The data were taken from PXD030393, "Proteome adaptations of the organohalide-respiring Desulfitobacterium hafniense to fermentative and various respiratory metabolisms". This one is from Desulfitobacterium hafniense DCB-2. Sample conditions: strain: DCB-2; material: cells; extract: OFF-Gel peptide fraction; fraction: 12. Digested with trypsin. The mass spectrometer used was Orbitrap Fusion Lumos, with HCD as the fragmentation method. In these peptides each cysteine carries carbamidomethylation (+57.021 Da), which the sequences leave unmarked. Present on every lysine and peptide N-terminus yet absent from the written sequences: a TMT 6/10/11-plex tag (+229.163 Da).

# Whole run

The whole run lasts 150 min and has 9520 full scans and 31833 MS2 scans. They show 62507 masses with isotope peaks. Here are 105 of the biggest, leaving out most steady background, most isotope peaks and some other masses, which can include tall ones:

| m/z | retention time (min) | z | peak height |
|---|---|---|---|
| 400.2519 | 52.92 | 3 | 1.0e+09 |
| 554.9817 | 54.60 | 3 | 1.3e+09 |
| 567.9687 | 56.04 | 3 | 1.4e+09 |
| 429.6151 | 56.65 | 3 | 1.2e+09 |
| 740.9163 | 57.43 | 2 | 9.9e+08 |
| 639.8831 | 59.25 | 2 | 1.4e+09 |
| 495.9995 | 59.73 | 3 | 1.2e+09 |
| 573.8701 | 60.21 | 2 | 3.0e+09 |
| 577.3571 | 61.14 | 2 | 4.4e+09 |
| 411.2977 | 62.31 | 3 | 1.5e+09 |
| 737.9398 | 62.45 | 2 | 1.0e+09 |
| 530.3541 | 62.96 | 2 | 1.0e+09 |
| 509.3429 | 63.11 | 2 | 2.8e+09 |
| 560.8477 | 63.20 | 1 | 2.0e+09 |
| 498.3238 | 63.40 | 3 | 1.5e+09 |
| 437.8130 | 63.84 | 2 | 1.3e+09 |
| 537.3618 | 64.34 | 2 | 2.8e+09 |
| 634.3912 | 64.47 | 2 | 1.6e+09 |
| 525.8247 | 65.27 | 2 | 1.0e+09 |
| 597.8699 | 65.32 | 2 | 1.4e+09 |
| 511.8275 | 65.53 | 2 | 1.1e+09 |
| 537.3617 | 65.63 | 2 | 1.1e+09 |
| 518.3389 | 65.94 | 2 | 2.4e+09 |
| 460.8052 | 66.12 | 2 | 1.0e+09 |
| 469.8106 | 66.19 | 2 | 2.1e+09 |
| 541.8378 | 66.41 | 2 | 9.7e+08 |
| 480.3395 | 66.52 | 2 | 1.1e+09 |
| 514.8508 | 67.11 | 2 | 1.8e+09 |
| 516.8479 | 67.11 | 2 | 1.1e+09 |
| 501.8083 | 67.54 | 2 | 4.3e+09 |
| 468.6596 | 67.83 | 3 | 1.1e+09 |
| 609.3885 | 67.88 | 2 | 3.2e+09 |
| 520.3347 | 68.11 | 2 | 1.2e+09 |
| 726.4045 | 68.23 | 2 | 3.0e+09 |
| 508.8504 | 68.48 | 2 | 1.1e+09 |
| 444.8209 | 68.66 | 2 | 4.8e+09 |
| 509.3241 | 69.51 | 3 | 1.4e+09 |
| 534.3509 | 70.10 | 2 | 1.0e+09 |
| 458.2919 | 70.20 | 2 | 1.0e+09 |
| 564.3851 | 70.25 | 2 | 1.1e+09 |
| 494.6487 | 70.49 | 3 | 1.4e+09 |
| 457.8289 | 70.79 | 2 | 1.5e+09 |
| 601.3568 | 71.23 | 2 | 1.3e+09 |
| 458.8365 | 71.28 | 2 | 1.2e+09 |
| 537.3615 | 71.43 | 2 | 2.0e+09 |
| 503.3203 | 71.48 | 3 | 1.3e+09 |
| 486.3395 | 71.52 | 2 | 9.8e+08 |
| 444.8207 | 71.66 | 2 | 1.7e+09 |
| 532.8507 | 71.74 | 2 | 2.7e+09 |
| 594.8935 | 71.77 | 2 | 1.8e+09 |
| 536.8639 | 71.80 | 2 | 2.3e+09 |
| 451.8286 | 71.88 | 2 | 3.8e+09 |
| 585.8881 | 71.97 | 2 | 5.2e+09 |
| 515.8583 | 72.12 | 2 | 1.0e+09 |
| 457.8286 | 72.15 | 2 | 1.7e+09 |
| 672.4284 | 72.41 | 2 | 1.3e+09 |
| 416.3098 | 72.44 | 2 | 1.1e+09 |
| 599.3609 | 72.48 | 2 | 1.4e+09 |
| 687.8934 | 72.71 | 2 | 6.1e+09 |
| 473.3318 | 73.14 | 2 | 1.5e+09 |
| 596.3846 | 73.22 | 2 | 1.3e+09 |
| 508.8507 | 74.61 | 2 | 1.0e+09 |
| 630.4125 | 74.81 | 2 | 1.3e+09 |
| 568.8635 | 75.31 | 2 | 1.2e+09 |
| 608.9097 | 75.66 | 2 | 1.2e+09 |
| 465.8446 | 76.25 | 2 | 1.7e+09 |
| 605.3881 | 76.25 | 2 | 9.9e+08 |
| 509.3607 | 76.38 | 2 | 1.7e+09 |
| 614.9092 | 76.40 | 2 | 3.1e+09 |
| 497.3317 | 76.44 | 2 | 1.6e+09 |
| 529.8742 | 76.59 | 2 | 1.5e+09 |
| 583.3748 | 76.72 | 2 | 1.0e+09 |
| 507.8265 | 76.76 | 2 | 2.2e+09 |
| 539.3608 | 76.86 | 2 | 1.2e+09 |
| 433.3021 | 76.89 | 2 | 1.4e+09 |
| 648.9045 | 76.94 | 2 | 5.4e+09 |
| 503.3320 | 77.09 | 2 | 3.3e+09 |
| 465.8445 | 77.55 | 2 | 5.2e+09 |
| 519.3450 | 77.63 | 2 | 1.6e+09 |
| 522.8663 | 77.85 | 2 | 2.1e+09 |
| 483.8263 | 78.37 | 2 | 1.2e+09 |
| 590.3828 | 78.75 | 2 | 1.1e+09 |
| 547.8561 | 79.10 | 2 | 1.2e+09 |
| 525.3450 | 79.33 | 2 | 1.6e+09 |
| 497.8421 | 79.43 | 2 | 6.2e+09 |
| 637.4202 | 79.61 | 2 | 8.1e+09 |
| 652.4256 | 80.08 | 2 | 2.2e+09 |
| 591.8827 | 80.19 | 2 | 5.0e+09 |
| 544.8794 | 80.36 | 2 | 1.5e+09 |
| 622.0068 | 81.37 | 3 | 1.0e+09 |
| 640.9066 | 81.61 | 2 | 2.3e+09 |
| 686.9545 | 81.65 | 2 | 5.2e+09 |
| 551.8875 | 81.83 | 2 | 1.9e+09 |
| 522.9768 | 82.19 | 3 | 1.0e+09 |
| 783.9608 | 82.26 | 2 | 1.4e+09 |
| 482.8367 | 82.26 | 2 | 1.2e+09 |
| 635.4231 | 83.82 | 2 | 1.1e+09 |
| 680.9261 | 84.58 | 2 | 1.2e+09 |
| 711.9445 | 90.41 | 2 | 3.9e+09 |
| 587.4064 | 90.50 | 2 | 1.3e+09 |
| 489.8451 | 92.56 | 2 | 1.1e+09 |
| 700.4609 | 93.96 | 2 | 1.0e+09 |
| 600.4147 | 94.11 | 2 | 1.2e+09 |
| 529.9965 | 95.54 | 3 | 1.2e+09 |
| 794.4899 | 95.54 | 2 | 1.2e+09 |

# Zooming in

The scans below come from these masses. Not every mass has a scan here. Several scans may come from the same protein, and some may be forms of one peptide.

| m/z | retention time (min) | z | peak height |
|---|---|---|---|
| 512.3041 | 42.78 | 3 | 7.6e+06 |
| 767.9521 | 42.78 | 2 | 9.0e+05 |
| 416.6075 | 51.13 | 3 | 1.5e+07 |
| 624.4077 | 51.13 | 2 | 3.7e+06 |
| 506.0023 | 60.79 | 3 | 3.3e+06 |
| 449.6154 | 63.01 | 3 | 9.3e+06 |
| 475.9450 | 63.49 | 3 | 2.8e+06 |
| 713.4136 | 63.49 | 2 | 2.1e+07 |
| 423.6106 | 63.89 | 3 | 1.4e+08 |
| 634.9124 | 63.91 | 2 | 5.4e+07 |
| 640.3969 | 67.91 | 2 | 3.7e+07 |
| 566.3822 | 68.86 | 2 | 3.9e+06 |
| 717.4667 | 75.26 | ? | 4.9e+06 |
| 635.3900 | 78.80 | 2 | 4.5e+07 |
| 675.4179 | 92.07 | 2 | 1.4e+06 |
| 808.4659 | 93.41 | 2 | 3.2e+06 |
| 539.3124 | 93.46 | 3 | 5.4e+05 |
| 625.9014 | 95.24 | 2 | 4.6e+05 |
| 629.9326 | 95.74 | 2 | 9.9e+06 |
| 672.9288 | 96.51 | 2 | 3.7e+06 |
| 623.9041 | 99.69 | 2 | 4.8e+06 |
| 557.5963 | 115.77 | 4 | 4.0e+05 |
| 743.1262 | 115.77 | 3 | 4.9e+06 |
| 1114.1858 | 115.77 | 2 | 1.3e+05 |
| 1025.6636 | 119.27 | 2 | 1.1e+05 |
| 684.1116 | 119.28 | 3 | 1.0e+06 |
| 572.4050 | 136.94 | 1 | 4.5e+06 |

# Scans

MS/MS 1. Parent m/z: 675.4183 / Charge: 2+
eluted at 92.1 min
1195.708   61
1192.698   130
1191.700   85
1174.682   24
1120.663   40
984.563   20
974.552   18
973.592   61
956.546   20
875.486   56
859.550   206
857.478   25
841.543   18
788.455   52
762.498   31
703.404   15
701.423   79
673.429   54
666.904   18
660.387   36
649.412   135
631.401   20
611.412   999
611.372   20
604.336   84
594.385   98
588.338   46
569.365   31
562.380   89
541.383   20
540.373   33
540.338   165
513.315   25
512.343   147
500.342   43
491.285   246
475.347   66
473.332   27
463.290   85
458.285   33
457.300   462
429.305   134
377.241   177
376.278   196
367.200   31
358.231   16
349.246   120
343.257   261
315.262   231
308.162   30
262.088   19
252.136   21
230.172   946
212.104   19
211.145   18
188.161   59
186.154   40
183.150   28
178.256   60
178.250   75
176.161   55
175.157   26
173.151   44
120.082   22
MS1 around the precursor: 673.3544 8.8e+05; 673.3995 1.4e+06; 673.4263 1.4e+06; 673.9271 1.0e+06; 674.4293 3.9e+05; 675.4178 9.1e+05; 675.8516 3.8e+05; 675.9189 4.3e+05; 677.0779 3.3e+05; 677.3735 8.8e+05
Marked peaks: y1 = 376.278 | y2 = 475.347 | y3 = 562.380 | y4 = 649.412 | y5 = 762.498 | y6 = 859.550 | y7 = 973.592 | b1 = 377.241 | b2 = 491.285 | b3 = 588.338 | b4 = 701.423 | b5 = 788.455 | b6 = 875.486 | b7 = 974.552 | y4-H2O = 631.401 | y6-H2O = 841.543 | b6-H2O = 857.478 | b7-H2O = 956.546 | a1 = 349.246 | a2 = 463.290 | a4 = 673.429 | p-NH3++ = 666.904 | imm. F = 120.082 | intact tag = 230.172
Peptide candidates:
1) FNPLSSVK (secure, 99%)

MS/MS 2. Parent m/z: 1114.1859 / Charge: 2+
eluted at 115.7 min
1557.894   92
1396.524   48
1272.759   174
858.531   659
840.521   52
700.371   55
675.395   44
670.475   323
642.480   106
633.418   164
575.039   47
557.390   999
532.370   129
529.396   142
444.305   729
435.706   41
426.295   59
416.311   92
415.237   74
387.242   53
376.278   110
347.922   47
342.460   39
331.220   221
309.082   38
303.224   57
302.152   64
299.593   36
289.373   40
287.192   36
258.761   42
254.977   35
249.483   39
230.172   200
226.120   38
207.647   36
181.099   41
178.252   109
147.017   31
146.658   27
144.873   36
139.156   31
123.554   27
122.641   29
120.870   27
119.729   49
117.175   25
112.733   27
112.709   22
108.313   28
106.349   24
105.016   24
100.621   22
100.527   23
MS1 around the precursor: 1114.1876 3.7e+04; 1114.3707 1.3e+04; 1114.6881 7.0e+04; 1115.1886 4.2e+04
Marked peaks: y1 = 376.278 | y3 = 532.370 | y4 = 633.418 | y6 = 858.531 | y10 = 1272.759 | y13 = 1557.894 | b1 = 331.220 | b2 = 444.305 | b3 = 557.390 | b4 = 670.475 | y6-H2O = 840.521 | b2-H2O = 426.295 | a1 = 303.224 | a2 = 416.311 | a3 = 529.396 | a4 = 642.480 | PQ internal = 226.120 | PGF internal = 302.152 | PGFL internal = 415.237 | intact tag = 230.172
Peptide candidates:
1) TLLIPTSPGFLPQTGVK (secure, 99%)

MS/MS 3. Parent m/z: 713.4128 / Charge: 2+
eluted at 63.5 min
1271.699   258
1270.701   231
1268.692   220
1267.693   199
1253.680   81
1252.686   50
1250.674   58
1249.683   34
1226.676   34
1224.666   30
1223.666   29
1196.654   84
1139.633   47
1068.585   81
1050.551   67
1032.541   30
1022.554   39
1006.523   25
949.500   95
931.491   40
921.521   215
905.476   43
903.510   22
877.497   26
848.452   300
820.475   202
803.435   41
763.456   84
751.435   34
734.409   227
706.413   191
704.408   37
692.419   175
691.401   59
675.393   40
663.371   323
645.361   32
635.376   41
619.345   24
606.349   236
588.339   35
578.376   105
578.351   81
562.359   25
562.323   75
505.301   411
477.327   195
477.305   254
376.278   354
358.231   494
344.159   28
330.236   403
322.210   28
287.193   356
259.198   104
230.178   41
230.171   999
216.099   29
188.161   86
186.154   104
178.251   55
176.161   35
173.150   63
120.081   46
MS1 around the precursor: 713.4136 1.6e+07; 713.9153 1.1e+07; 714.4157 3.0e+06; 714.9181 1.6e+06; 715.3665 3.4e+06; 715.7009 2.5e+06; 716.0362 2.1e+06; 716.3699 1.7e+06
Marked peaks: y1 = 376.278 | y2 = 477.327 | y3 = 578.376 | y4 = 692.419 | y5 = 763.456 | y6 = 820.475 | y7 = 921.521 | y9 = 1139.633 | b1 = 287.193 | b2 = 358.231 | b3 = 505.301 | b4 = 606.349 | b5 = 663.371 | b6 = 734.409 | b7 = 848.452 | b8 = 949.500 | b9 = 1050.551 | y4-NH3 = 675.393 | y7-H2O = 903.510 | b4-H2O = 588.339 | b5-H2O = 645.361 | b8-H2O = 931.491 | b9-H2O = 1032.541 | a1 = 259.198 | a2 = 330.236 | a3 = 477.305 | a4 = 578.351 | a5 = 635.376 | a6 = 706.413 | a9 = 1022.554 | p-H2O++ = 704.408 | NT internal = 216.099 | TGAN internal = 344.159 | imm. F = 120.081 | intact tag = 230.171
Peptide candidates:
1) GAFTGANTTK (secure, 99%)

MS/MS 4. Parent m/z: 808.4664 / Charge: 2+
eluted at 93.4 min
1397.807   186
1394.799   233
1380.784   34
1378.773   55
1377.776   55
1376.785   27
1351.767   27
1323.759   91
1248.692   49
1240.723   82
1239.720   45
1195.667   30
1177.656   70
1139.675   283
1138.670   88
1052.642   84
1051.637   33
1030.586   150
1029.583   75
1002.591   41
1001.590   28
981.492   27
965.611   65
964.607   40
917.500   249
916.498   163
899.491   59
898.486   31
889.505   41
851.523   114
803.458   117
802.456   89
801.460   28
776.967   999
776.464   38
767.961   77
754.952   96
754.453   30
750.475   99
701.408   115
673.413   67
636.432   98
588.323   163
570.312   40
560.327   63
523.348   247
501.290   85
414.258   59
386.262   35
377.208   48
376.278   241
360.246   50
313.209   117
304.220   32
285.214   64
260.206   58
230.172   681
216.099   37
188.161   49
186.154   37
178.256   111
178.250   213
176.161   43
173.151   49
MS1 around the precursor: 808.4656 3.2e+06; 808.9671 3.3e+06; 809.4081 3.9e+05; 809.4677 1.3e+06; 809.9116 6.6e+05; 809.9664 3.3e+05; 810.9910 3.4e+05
Marked peaks: y1 = 376.278 | y2 = 523.348 | y3 = 636.432 | y4 = 750.475 | y5 = 851.523 | y6 = 964.607 | y7 = 1051.637 | y8 = 1138.670 | y9 = 1239.720 | b1 = 377.208 | b2-CH4SO = 414.258 | b3-CH4SO = 501.290 | b4-CH4SO = 588.323 | b5-CH4SO = 701.408 | b6-CH4SO = 802.456 | b7-CH4SO = 916.498 | b8-CH4SO = 1029.583 | p-CH4SO++ = 776.464 | intact tag = 230.172
Peptide candidates:
1) M[Oxidation]TSSLTNIFK (secure, 99%)

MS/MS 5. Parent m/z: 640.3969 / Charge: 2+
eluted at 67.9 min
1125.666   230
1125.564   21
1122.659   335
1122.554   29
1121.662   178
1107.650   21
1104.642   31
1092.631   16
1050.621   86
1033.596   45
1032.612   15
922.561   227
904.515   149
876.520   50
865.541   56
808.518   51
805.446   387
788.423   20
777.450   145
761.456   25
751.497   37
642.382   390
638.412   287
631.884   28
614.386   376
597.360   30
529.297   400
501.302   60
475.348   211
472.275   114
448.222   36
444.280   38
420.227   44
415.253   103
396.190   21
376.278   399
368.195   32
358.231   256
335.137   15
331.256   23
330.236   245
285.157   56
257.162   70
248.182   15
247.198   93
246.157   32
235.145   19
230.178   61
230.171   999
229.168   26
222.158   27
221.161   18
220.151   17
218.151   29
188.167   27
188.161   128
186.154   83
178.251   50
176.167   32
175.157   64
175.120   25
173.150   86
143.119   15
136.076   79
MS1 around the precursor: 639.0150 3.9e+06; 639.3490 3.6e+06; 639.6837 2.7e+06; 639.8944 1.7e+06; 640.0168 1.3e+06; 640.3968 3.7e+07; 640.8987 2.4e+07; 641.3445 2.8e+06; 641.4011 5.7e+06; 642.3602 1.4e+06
Marked peaks: y1 = 376.278 | y2 = 475.348 | y3 = 638.412 | y4 = 751.497 | y5 = 808.518 | y6 = 865.541 | y7 = 922.561 | b1 = 358.231 | b2 = 415.253 | b3 = 472.275 | b4 = 529.297 | b5 = 642.382 | b6 = 805.446 | b7 = 904.515 | b6-NH3 = 788.423 | a1 = 330.236 | a3 = 444.280 | a4 = 501.302 | a5 = 614.386 | a6 = 777.450 | a7 = 876.520 | p-NH3++ = 631.884 | GGGI internal = 285.157 | imm. Y = 136.076 | intact tag = 230.171
Peptide candidates:
1) QGGGIYVK (secure, 99%)

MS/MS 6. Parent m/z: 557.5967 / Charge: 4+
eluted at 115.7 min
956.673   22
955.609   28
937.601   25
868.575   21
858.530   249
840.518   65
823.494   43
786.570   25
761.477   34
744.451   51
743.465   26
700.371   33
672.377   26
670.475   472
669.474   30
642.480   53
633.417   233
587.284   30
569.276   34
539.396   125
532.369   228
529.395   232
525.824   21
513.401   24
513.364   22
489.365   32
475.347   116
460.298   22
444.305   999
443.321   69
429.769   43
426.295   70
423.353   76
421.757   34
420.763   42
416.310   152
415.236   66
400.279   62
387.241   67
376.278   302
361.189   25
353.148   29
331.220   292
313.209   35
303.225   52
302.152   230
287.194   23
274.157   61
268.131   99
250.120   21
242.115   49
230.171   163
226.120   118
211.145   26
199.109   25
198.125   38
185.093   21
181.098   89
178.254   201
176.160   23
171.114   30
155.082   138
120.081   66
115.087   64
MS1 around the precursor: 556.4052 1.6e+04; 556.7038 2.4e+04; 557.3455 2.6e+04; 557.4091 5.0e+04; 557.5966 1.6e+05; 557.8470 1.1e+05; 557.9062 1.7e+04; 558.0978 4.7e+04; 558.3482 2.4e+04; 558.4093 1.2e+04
The same neutral mass as scan 2, in a different charge state and at about the same time. Shared peaks include scan 2's b1, b2, b4, y1, y3, y4 and y6.
Marked peaks: y1 = 376.278 | y2 = 475.347 | y3 = 532.369 | y4 = 633.417 | y5 = 761.477 | y6 = 858.530 | y6++ = 429.769 | b1 = 331.220 | b2 = 444.305 | b4 = 670.475 | b6 = 868.575 | b7 = 955.609 | y5-H2O = 743.465 | y5-NH3 = 744.451 | y6-H2O = 840.518 | y6-H2O++ = 420.763 | b2-H2O = 426.295 | b7-H2O = 937.601 | a1 = 303.225 | a2 = 416.310 | a3 = 529.395 | a4 = 642.480 | PG internal = 155.082 | PT-CO internal = 171.114 | PT-H2O internal = 181.098 | SP internal = 185.093 | PQ-CO internal = 198.125 | PT internal = 199.109 | IP internal = 211.145 | PQ internal = 226.120 | SPG internal = 242.115 | PGF internal = 302.152 | PGFL internal = 415.236 | PTSPGF internal = 587.284 | imm. F = 120.081 | intact tag = 230.171
Peptide candidates:
1) TLLIPTSPGFLPQTGVK (secure, 99%)

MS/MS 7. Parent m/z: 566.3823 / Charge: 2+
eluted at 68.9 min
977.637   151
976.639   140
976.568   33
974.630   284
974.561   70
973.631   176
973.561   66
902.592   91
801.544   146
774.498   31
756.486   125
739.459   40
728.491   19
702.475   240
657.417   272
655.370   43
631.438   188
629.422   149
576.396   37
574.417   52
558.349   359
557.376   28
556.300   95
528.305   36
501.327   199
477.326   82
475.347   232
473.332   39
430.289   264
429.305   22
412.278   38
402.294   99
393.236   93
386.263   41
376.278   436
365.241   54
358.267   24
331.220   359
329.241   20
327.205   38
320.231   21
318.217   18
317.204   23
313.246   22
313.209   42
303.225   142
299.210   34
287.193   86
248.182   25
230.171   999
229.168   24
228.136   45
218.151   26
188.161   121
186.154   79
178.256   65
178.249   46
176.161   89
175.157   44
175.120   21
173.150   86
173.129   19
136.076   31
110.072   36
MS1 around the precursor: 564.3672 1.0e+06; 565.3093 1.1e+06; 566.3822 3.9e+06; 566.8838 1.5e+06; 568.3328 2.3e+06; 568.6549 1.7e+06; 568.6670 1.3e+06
Marked peaks: y1 = 376.278 | y2 = 475.347 | y3 = 574.417 | y5 = 702.475 | b1 = 329.241 | b2 = 430.289 | b4 = 558.349 | b5 = 657.417 | b6 = 756.486 | y1-H2O = 358.267 | b2-H2O = 412.278 | a2 = 402.294 | a5 = 629.422 | a6 = 728.491 | p-H2O++ = 557.376 | GAV internal = 228.136 | GAVV internal = 327.205 | intact tag = 230.171
Peptide candidates:
1) VTGAVVK (uncertain, 50%)
2) VTAGVVK (outside chance, 10%)
These differ by one swap of neighbours.

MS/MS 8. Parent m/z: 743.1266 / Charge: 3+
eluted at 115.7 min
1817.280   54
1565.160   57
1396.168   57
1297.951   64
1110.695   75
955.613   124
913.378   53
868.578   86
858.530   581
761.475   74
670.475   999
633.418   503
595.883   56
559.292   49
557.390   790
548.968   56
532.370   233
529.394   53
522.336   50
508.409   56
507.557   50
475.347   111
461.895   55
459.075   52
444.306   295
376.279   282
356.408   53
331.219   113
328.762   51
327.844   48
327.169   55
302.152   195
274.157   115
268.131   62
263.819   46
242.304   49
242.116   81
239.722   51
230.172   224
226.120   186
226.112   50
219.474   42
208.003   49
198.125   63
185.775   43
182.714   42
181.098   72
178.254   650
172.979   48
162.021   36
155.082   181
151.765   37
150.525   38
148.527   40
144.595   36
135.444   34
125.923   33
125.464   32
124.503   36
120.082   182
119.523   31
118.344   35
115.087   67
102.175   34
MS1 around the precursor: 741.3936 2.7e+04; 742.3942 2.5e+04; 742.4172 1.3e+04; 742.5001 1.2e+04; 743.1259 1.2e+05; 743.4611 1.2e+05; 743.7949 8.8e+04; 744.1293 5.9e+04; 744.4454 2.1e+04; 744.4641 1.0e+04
Same neutral mass as scan 6, at another charge and at about the same time. Recurring here: that scan's b6, b7, y1, y2, y3, y4, y5 and y6.
Marked peaks: y1 = 376.279 | y2 = 475.347 | y3 = 532.370 | y4 = 633.418 | y5 = 761.475 | y6 = 858.530 | b1 = 331.219 | b2 = 444.306 | b3 = 557.390 | b4 = 670.475 | b6 = 868.578 | b7 = 955.613 | a3 = 529.394 | PG internal = 155.082 | PQ-CO internal = 198.125 | PQ internal = 226.120 | SPG internal = 242.116 | PGF internal = 302.152 | PQT internal = 327.169 | imm. F = 120.082 | intact tag = 230.172
Peptide candidates:
1) TLLIPTSPGFLPQTGVK (secure, 99%)

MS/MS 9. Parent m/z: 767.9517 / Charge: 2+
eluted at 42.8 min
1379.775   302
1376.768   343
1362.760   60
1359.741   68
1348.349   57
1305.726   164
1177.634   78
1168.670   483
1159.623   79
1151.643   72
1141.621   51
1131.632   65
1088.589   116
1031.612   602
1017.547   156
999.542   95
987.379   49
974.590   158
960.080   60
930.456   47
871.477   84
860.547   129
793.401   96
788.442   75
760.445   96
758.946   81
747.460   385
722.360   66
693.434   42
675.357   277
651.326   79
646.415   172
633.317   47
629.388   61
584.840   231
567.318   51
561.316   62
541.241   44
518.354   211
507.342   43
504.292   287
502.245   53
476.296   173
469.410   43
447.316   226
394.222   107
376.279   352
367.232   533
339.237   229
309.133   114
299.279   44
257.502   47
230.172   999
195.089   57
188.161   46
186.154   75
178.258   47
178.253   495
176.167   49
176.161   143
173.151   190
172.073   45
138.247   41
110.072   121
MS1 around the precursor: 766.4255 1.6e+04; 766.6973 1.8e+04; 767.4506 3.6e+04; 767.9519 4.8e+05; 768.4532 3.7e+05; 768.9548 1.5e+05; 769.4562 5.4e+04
Marked peaks: y1 = 376.279 | y2 = 447.316 | y3 = 518.354 | y4 = 646.415 | y5 = 747.460 | y6 = 860.547 | y7 = 974.590 | y8 = 1031.612 | y9 = 1168.670 | y9++ = 584.840 | b1 = 367.232 | b2 = 504.292 | b3 = 561.316 | b4 = 675.357 | b5 = 788.442 | b7 = 1017.547 | b8 = 1088.589 | b9 = 1159.623 | y4-NH3 = 629.388 | y9-NH3 = 1151.643 | b6-H2O = 871.477 | b7-H2O = 999.542 | b9-H2O = 1141.621 | a1 = 339.237 | a2 = 476.296 | a5 = 760.445 | a9 = 1131.632 | p-H2O++ = 758.946 | GN internal = 172.073 | HG internal = 195.089 | HGN internal = 309.133 | imm. H = 110.072 | intact tag = 230.172
Peptide candidates:
1) HHGNITQAAK (secure, 99%)

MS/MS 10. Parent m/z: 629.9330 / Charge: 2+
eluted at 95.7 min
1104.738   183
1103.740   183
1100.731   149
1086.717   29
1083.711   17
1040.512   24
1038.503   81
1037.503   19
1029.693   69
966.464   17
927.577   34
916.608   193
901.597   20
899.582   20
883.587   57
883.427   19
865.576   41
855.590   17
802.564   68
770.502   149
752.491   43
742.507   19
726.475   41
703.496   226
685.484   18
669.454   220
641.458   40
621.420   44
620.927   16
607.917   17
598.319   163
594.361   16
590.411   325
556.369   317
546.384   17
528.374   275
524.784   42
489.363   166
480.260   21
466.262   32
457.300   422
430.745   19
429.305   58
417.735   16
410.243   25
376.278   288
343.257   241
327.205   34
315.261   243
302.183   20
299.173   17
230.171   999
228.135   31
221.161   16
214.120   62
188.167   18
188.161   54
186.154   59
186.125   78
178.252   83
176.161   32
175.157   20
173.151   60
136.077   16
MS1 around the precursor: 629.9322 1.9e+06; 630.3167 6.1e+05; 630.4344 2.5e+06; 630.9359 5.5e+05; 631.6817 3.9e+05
Marked peaks: y1 = 376.278 | y2 = 489.363 | y3 = 590.411 | y4 = 703.496 | y5 = 802.564 | y6 = 916.608 | b1 = 343.257 | b2 = 457.300 | b3 = 556.369 | b4 = 669.454 | b5 = 770.502 | b6 = 883.587 | y4-H2O = 685.484 | y6-NH3 = 899.582 | b5-H2O = 752.491 | b6-H2O = 865.576 | a1 = 315.261 | a2 = 429.305 | a3 = 528.374 | a4 = 641.458 | a5 = 742.507 | a6 = 855.590 | p-H2O++ = 620.927 | p-NH3++ = 621.420 | NV-CO internal = 186.125 | NV internal = 214.120 | NVI internal = 327.205 | intact tag = 230.171
Peptide candidates:
1) INVITLK (secure, 99%)

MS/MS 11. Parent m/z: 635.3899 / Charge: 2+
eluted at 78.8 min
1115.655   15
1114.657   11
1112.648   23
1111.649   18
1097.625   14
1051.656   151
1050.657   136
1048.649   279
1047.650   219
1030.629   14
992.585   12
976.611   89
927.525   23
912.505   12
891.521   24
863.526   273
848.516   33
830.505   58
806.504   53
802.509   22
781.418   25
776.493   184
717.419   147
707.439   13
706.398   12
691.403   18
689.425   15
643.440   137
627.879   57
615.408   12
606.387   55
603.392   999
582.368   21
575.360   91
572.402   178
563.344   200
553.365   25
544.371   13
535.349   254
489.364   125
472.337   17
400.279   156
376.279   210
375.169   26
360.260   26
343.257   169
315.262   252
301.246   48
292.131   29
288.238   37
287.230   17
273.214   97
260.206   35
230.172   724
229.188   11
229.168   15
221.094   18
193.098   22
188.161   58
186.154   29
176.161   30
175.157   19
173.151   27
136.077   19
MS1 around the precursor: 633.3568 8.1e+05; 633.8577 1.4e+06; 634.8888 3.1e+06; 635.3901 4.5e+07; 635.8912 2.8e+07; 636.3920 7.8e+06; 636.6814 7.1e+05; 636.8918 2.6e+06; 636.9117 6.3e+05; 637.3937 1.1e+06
Marked peaks: y1 = 376.279 | y2 = 489.364 | y4 = 707.439 | y6 = 927.525 | b1 = 343.257 | b2 = 400.279 | b3 = 563.344 | b5 = 781.418 | y2-NH3 = 472.337 | y3-CH4SO = 572.402 | y4-CH4SO = 643.440 | y4-H2O = 689.425 | y5-CH4SO = 806.504 | y6-CH4SO = 863.526 | b5-CH4SO = 717.419 | b6-CH4SO = 830.505 | a1 = 315.262 | a3 = 535.349 | p-CH4SO++ = 603.392 | GYA internal = 292.131 | imm. Y = 136.077 | intact tag = 230.172
Peptide candidates:
1) IGYAM[Oxidation]IK (secure, 99%)

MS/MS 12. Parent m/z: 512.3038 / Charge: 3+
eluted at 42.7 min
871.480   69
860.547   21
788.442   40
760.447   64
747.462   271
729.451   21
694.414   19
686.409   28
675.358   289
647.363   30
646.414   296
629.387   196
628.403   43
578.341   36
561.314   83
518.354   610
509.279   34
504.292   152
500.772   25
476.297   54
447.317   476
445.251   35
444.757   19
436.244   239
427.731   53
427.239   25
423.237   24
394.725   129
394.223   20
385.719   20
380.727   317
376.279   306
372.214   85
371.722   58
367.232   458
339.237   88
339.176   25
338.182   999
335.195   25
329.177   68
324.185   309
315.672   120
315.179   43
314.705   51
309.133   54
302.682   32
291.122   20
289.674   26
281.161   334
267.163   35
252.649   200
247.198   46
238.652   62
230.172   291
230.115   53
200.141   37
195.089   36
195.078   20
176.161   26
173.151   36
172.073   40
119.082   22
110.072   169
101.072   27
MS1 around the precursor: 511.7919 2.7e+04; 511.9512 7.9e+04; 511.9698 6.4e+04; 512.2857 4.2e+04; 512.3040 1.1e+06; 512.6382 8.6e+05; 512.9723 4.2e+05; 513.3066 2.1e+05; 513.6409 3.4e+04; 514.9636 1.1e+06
The same neutral mass as scan 9, in a different charge state and at about the same time. Recurring here: scan 9's b4, b5, y1, y2, y3, y4, y5 and y6.
Marked peaks: y1 = 376.279 | y2 = 447.317 | y3 = 518.354 | y4 = 646.414 | y5 = 747.462 | y6 = 860.547 | b1 = 367.232 | b2 = 504.292 | b2++ = 252.649 | b3 = 561.314 | b3++ = 281.161 | b4 = 675.358 | b4++ = 338.182 | b5 = 788.442 | b5++ = 394.725 | b6++ = 445.251 | b7++ = 509.279 | y4-H2O = 628.403 | y4-NH3 = 629.387 | y5-H2O = 729.451 | b4-H2O++ = 329.177 | b5-H2O++ = 385.719 | b6-H2O = 871.480 | b6-H2O++ = 436.244 | a1 = 339.237 | a2 = 476.297 | a4 = 647.363 | a5 = 760.447 | GN internal = 172.073 | HG internal = 195.089 | TQ internal = 230.115 | HGN internal = 309.133 | imm. Q = 101.072 | imm. H = 110.072 | intact tag = 230.172
Peptide candidates:
1) HHGNITQAAK (secure, 99%)

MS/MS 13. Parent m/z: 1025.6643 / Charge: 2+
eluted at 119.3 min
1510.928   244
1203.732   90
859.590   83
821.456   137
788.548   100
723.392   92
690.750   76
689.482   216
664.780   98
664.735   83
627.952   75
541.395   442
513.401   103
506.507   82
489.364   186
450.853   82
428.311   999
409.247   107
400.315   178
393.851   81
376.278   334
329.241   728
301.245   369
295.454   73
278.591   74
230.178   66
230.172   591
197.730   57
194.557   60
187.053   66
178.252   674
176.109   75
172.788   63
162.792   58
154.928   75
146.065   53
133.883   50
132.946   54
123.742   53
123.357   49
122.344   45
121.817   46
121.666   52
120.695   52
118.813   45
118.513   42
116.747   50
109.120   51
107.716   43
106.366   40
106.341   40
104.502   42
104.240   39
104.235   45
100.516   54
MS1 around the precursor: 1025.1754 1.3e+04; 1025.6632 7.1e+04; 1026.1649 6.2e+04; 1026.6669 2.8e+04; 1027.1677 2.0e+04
Marked peaks: y1 = 376.278 | y2 = 489.364 | y4 = 689.482 | y5 = 788.548 | y6 = 859.590 | b1 = 329.241 | b2 = 428.311 | b3 = 541.395 | a1 = 301.245 | a2 = 400.315 | a3 = 513.401 | PPLT internal = 409.247 | intact tag = 230.172
Peptide candidates:
1) VVLPPLTNQAVSLIK (secure, 99%)

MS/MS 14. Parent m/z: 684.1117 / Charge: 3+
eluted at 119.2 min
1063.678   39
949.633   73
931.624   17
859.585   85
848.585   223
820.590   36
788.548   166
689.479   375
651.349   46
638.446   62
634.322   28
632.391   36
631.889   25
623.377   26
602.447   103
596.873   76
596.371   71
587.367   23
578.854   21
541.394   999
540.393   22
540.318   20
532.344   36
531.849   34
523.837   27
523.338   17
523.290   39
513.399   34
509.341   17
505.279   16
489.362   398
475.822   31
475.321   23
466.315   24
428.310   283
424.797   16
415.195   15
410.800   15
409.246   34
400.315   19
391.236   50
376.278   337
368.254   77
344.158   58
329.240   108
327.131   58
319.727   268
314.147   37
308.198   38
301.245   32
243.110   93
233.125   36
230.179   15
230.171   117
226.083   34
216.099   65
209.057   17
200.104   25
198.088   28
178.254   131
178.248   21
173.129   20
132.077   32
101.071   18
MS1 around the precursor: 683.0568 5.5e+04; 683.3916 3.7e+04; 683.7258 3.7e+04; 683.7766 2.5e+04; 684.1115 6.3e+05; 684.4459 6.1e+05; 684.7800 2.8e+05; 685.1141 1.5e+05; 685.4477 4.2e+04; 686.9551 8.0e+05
The same neutral mass as scan 13, at another charge and at about the same time. Recurring here: that scan's b1, b2, b3, y1, y2, y4, y5 and y6.
Marked peaks: y1 = 376.278 | y2 = 489.362 | y3 = 602.447 | y4 = 689.479 | y5 = 788.548 | y6 = 859.585 | b1 = 329.240 | b2 = 428.310 | b3 = 541.394 | b4 = 638.446 | b6 = 848.585 | b7 = 949.633 | b8 = 1063.678 | b7-H2O = 931.624 | a1 = 301.245 | a2 = 400.315 | a3 = 513.399 | a6 = 820.590 | TN-H2O internal = 198.088 | QA internal = 200.104 | TN internal = 216.099 | NQ internal = 243.110 | LPP internal = 308.198 | NQA internal = 314.147 | TNQ internal = 344.158 | PPLT internal = 409.246 | TNQA internal = 415.195 | PPLTN internal = 523.290 | PPLTNQ internal = 651.349 | imm. Q = 101.071 | intact tag = 230.171
Peptide candidates:
1) VVLPPLTNQAVSLIK (secure, 99%)

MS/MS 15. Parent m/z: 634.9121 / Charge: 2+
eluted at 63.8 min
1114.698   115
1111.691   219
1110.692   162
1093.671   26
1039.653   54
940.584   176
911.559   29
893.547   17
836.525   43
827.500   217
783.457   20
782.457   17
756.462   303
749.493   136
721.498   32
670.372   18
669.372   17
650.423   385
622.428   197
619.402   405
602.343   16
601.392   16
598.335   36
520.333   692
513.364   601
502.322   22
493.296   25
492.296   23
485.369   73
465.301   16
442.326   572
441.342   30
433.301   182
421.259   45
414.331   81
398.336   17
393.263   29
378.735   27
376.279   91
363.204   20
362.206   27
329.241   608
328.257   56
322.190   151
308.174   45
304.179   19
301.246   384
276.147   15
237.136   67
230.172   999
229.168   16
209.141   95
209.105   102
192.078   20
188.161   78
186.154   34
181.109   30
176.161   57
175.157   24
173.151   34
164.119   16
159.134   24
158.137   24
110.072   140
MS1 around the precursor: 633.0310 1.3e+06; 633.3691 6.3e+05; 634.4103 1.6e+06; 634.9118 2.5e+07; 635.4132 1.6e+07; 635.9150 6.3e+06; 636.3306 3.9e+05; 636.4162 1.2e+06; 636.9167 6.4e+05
Marked peaks: y1 = 376.279 | y2 = 433.301 | y3 = 520.333 | y4 = 619.402 | y5 = 756.462 | y5++ = 378.735 | y6 = 827.500 | y7 = 940.584 | b1 = 329.241 | b2 = 442.326 | b3 = 513.364 | b4 = 650.423 | b5 = 749.493 | b6 = 836.525 | b7 = 893.547 | y3-H2O = 502.322 | y4-H2O = 601.392 | a1 = 301.246 | a2 = 414.331 | a3 = 485.369 | a4 = 622.428 | a5 = 721.498 | AH-CO internal = 181.109 | AH internal = 209.105 | HV-CO internal = 209.141 | HV internal = 237.136 | AHV internal = 308.174 | LAH internal = 322.190 | LAHV internal = 421.259 | imm. H = 110.072 | intact tag = 230.172
Peptide candidates:
1) VLAHVSGK (secure, 99%)

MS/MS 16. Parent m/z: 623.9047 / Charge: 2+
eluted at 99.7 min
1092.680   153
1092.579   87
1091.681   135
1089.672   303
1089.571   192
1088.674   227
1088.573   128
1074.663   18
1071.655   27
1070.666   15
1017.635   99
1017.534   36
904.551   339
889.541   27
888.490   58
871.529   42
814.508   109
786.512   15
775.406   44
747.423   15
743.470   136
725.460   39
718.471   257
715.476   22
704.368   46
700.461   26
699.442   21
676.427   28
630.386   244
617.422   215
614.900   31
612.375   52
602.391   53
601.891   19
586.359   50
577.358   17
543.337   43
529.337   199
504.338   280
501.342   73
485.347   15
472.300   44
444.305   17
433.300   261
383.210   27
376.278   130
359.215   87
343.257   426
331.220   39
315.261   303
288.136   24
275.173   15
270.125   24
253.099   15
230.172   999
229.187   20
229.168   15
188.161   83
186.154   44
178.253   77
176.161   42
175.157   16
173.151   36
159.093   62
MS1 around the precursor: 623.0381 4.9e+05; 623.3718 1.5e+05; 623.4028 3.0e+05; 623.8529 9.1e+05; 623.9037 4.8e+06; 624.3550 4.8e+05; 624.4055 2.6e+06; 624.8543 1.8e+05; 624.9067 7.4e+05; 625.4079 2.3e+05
Marked peaks: y1 = 376.278 | y2 = 433.300 | y3 = 504.338 | y4 = 617.422 | y5 = 718.471 | y6 = 904.551 | b1 = 343.257 | b2 = 529.337 | b3 = 630.386 | b4 = 743.470 | b5 = 814.508 | b6 = 871.529 | y5-H2O = 700.461 | b3-H2O = 612.375 | b4-H2O = 725.460 | a1 = 315.261 | a2 = 501.342 | a3 = 602.391 | a4 = 715.476 | a5 = 786.512 | p-H2O++ = 614.900 | WT-H2O internal = 270.125 | WT internal = 288.136 | imm. W = 159.093 | intact tag = 230.172
Peptide candidates:
1) LWTLAGK (secure, 99%)

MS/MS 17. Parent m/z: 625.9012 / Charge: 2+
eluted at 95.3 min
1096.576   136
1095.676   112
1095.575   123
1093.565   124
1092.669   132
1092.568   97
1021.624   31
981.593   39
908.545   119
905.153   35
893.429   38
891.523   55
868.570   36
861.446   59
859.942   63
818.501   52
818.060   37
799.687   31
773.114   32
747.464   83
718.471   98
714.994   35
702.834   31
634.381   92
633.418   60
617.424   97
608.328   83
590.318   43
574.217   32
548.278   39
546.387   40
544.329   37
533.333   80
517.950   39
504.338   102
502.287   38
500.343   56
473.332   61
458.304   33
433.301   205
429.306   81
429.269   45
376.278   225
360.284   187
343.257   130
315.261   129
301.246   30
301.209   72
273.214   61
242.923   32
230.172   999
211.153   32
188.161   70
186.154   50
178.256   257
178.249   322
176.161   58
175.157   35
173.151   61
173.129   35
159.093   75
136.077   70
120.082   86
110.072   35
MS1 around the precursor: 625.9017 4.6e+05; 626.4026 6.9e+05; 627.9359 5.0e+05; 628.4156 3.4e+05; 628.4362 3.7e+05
Against scan 16, the neutral mass is about 3.99 Da heavier. Recurring here: that scan's b1, y1, y2, y3, y4 and y5. Shifted by that mass: scan 16's b2 to 533.333, b3 to 634.381, b4 to 747.464, b5 to 818.501, y6 to 908.545.
Marked peaks: y1 = 376.278 | y2 = 433.301 | y3 = 504.338 | y4 = 617.424 | y5 = 718.471 | y6 = 908.545 | b1 = 343.257 | b2 = 533.333 | b3 = 634.381 | b4 = 747.464 | b5 = 818.501 | y6-NH3 = 891.523 | a1 = 315.261 | imm. W = 159.093 | intact tag = 230.172
Peptide candidates:
1) LW[Trp->Kynurenin]TLAGK (probable, 90%)

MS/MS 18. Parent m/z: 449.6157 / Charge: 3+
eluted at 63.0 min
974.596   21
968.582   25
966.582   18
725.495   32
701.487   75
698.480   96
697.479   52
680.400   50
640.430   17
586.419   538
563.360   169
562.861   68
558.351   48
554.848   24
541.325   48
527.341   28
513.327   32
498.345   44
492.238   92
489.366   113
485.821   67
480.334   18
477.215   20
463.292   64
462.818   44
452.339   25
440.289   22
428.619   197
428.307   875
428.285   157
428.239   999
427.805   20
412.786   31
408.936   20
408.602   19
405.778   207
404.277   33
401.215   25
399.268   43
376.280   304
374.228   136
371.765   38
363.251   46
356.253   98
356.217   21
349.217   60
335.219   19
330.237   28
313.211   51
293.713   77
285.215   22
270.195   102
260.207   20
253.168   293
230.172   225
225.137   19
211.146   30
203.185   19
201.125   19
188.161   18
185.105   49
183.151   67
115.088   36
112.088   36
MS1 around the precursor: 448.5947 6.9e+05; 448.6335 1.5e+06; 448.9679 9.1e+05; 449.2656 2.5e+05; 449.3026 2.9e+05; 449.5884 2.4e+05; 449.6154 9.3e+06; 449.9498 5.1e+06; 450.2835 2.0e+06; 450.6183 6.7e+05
Marked peaks: y1 = 376.280 | y2 = 489.366 | y3 = 586.419 | y3++ = 293.713 | y4++ = 371.765 | y5++ = 428.307 | y6++ = 485.821 | b2 = 492.238 | y4-NH3 = 725.495 | y4-NH3++ = 363.251 | b2-CH4SO = 428.239 | b3-CH4SO = 541.325 | a1 = 349.217 | p-CH4SO+++ = 428.285 | IRPI internal = 480.334 | imm. R-NH3 = 112.088 | intact tag = 230.172 | p-CH4SO+++ M+1 = 428.619
Peptide candidates:
1) M[Oxidation]DIRPIK (secure, 99%)

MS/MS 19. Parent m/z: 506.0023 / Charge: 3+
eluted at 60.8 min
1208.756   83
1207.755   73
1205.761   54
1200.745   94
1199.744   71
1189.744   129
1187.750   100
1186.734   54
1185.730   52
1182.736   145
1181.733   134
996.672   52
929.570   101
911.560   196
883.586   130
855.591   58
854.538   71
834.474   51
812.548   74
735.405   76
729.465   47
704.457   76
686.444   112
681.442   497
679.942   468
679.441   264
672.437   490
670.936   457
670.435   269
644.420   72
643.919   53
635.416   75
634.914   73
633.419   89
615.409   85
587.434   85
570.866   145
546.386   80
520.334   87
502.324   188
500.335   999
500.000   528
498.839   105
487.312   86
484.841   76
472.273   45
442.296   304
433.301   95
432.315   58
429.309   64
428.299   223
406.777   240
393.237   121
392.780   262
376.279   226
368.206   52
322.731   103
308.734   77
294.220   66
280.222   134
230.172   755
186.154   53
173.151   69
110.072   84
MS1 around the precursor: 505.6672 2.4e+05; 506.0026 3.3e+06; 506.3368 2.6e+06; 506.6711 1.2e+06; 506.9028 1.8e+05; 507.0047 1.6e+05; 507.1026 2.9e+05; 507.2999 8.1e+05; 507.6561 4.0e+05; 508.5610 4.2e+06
Marked peaks: no assignments
Peptide candidates: unknown

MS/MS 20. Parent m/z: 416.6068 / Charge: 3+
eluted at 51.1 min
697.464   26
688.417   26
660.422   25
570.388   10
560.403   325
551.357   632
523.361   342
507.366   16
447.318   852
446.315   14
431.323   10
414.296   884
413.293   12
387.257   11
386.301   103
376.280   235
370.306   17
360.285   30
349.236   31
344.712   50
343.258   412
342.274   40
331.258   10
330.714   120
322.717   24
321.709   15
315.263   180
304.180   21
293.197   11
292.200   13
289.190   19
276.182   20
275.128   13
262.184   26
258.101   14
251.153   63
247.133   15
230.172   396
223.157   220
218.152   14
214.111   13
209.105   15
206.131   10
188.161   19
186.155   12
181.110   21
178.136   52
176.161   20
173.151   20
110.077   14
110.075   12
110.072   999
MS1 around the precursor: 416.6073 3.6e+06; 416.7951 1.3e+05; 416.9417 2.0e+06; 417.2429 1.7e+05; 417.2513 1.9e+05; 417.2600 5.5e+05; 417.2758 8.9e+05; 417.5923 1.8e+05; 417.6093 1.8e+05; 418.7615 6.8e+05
Marked peaks: y1 = 376.280 | y2 = 447.318 | y3 = 560.403 | y4 = 697.464 | y4++ = 349.236 | b1 = 343.258 | b2 = 414.296 | b3 = 551.357 | b3++ = 276.182 | b4 = 688.417 | b4++ = 344.712 | a1 = 315.263 | a2 = 386.301 | a3 = 523.361 | a4 = 660.422 | AH-CO internal = 181.110 | AH internal = 209.105 | HI-CO internal = 223.157 | HH-CO internal = 247.133 | HI internal = 251.153 | HH internal = 275.128 | imm. H = 110.072 | intact tag = 230.172
Peptide candidates:
1) IAHHIAK (secure, 99%)

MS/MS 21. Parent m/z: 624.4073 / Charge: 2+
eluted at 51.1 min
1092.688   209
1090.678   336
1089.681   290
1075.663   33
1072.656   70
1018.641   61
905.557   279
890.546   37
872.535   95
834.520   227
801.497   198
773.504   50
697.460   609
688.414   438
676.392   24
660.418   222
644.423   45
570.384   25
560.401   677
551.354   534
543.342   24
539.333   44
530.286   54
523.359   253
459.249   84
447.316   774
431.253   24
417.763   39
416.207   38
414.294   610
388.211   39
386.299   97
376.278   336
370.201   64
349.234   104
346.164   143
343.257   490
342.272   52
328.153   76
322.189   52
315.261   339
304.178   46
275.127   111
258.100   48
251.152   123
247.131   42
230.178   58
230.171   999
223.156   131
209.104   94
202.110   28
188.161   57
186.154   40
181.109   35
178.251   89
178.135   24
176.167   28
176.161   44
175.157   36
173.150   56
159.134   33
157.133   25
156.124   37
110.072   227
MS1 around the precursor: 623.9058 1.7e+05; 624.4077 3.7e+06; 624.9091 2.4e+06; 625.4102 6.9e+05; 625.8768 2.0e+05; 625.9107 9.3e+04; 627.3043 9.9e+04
Same neutral mass as scan 20, in a different charge state and at about the same time. The peaks in common include scan 20's b2, b3, b4, y1, y2, y3, y4 and y4++.
Marked peaks: y1 = 376.278 | y2 = 447.316 | y3 = 560.401 | y4 = 697.460 | y4++ = 349.234 | y5 = 834.520 | y5++ = 417.763 | y6 = 905.557 | b1 = 343.257 | b2 = 414.294 | b3 = 551.354 | b4 = 688.414 | b5 = 801.497 | b6 = 872.535 | a1 = 315.261 | a2 = 386.299 | a3 = 523.359 | a4 = 660.418 | a5 = 773.504 | AH-CO internal = 181.109 | AH internal = 209.104 | HI-CO internal = 223.156 | HH-CO internal = 247.131 | HI internal = 251.152 | HH internal = 275.127 | HIA internal = 322.189 | AHH internal = 346.164 | HHI internal = 388.211 | AHHI internal = 459.249 | imm. H = 110.072 | intact tag = 230.171
Peptide candidates:
1) IAHHIAK (secure, 99%)

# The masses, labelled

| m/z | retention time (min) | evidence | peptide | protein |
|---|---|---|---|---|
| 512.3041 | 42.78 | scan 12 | HHGNITQAAK | Stage 0 sporulation protein A homolog (B8FZI3) |
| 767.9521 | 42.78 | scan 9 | HHGNITQAAK | Stage 0 sporulation protein A homolog (B8FZI3) |
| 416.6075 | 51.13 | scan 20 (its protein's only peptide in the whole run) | IAHHIAK | Probable nitronate monooxygenase (B8FRS1) (rests on one peptide) |
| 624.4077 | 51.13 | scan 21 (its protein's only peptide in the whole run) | IAHHIAK | Probable nitronate monooxygenase (B8FRS1) (rests on one peptide) |
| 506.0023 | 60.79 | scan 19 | unlabelled | - |
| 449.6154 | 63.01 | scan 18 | M[Oxidation]DIRPIK | GntR domain protein (B8FWM2) |
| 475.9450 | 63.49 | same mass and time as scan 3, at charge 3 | GAFTGANTTK | Stage 0 sporulation protein A homolog (B8FZI3) |
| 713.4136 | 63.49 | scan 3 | GAFTGANTTK | Stage 0 sporulation protein A homolog (B8FZI3) |
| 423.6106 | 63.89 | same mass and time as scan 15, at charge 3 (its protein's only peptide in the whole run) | VLAHVSGK | infA (rests on one peptide) |
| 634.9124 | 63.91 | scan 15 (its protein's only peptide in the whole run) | VLAHVSGK | infA (rests on one peptide) |
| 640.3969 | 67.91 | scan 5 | QGGGIYVK | GntR domain protein (B8FWM2) |
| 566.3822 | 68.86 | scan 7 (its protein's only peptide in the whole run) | VTGAVVK (uncertain) | Urocanate reductase (B8FVW0), if the peptide is right (rests on one peptide) |
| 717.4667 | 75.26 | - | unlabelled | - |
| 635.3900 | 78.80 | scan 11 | IGYAM[Oxidation]IK | cysteine synthase (B8G0Z3) |
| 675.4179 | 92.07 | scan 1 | FNPLSSVK | cysteine synthase (B8G0Z3) |
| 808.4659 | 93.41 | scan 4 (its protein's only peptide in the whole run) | M[Oxidation]TSSLTNIFK | Transcriptional regulator, ArsR family (B8G166) (rests on one peptide) |
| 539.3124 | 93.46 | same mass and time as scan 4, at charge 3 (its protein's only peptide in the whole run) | M[Oxidation]TSSLTNIFK | Transcriptional regulator, ArsR family (B8G166) (rests on one peptide) |
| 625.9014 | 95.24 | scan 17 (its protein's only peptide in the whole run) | LW[Trp->Kynurenin]TLAGK | Acyltransferase 3 domain-containing protein (B8FPH7) (rests on one peptide) |
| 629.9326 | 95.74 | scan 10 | INVITLK | Stage 0 sporulation protein A homolog (B8FZI3) |
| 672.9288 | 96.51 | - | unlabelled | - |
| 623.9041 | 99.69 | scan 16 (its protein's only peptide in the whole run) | LWTLAGK | Acyltransferase 3 domain-containing protein (B8FPH7) (rests on one peptide) |
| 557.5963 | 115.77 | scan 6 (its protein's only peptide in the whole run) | TLLIPTSPGFLPQTGVK | NUDIX hydrolase (B8G1S4) (rests on one peptide) |
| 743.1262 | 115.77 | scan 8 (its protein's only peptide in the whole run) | TLLIPTSPGFLPQTGVK | NUDIX hydrolase (B8G1S4) (rests on one peptide) |
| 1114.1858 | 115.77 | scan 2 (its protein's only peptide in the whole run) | TLLIPTSPGFLPQTGVK | NUDIX hydrolase (B8G1S4) (rests on one peptide) |
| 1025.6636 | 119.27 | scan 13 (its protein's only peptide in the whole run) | VVLPPLTNQAVSLIK | Polar amino acid ABC transporter, inner membrane subunit (B8FZN0) (rests on one peptide) |
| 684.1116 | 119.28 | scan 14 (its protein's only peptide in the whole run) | VVLPPLTNQAVSLIK | Polar amino acid ABC transporter, inner membrane subunit (B8FZN0) (rests on one peptide) |
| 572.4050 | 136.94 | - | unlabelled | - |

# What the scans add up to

- Scans 1 and 11: 2 peptides of cysteine synthase (Dhaf_1149, B8G0Z3). These scans cover residues 40-47 and 50-56 of its 311 residues.
- Scans 3, 9, 10 and 12: 3 peptides of Stage 0 sporulation protein A homolog (Dhaf_0198, B8FZI3). These scans cover residues 220-229, 306-312 and 432-441 of its 461 residues.
- Scans 5 and 18: 2 peptides of GntR domain protein (Dhaf_4519, B8FWM2). These scans cover residues 1-7 and 68-75 of its 240 residues.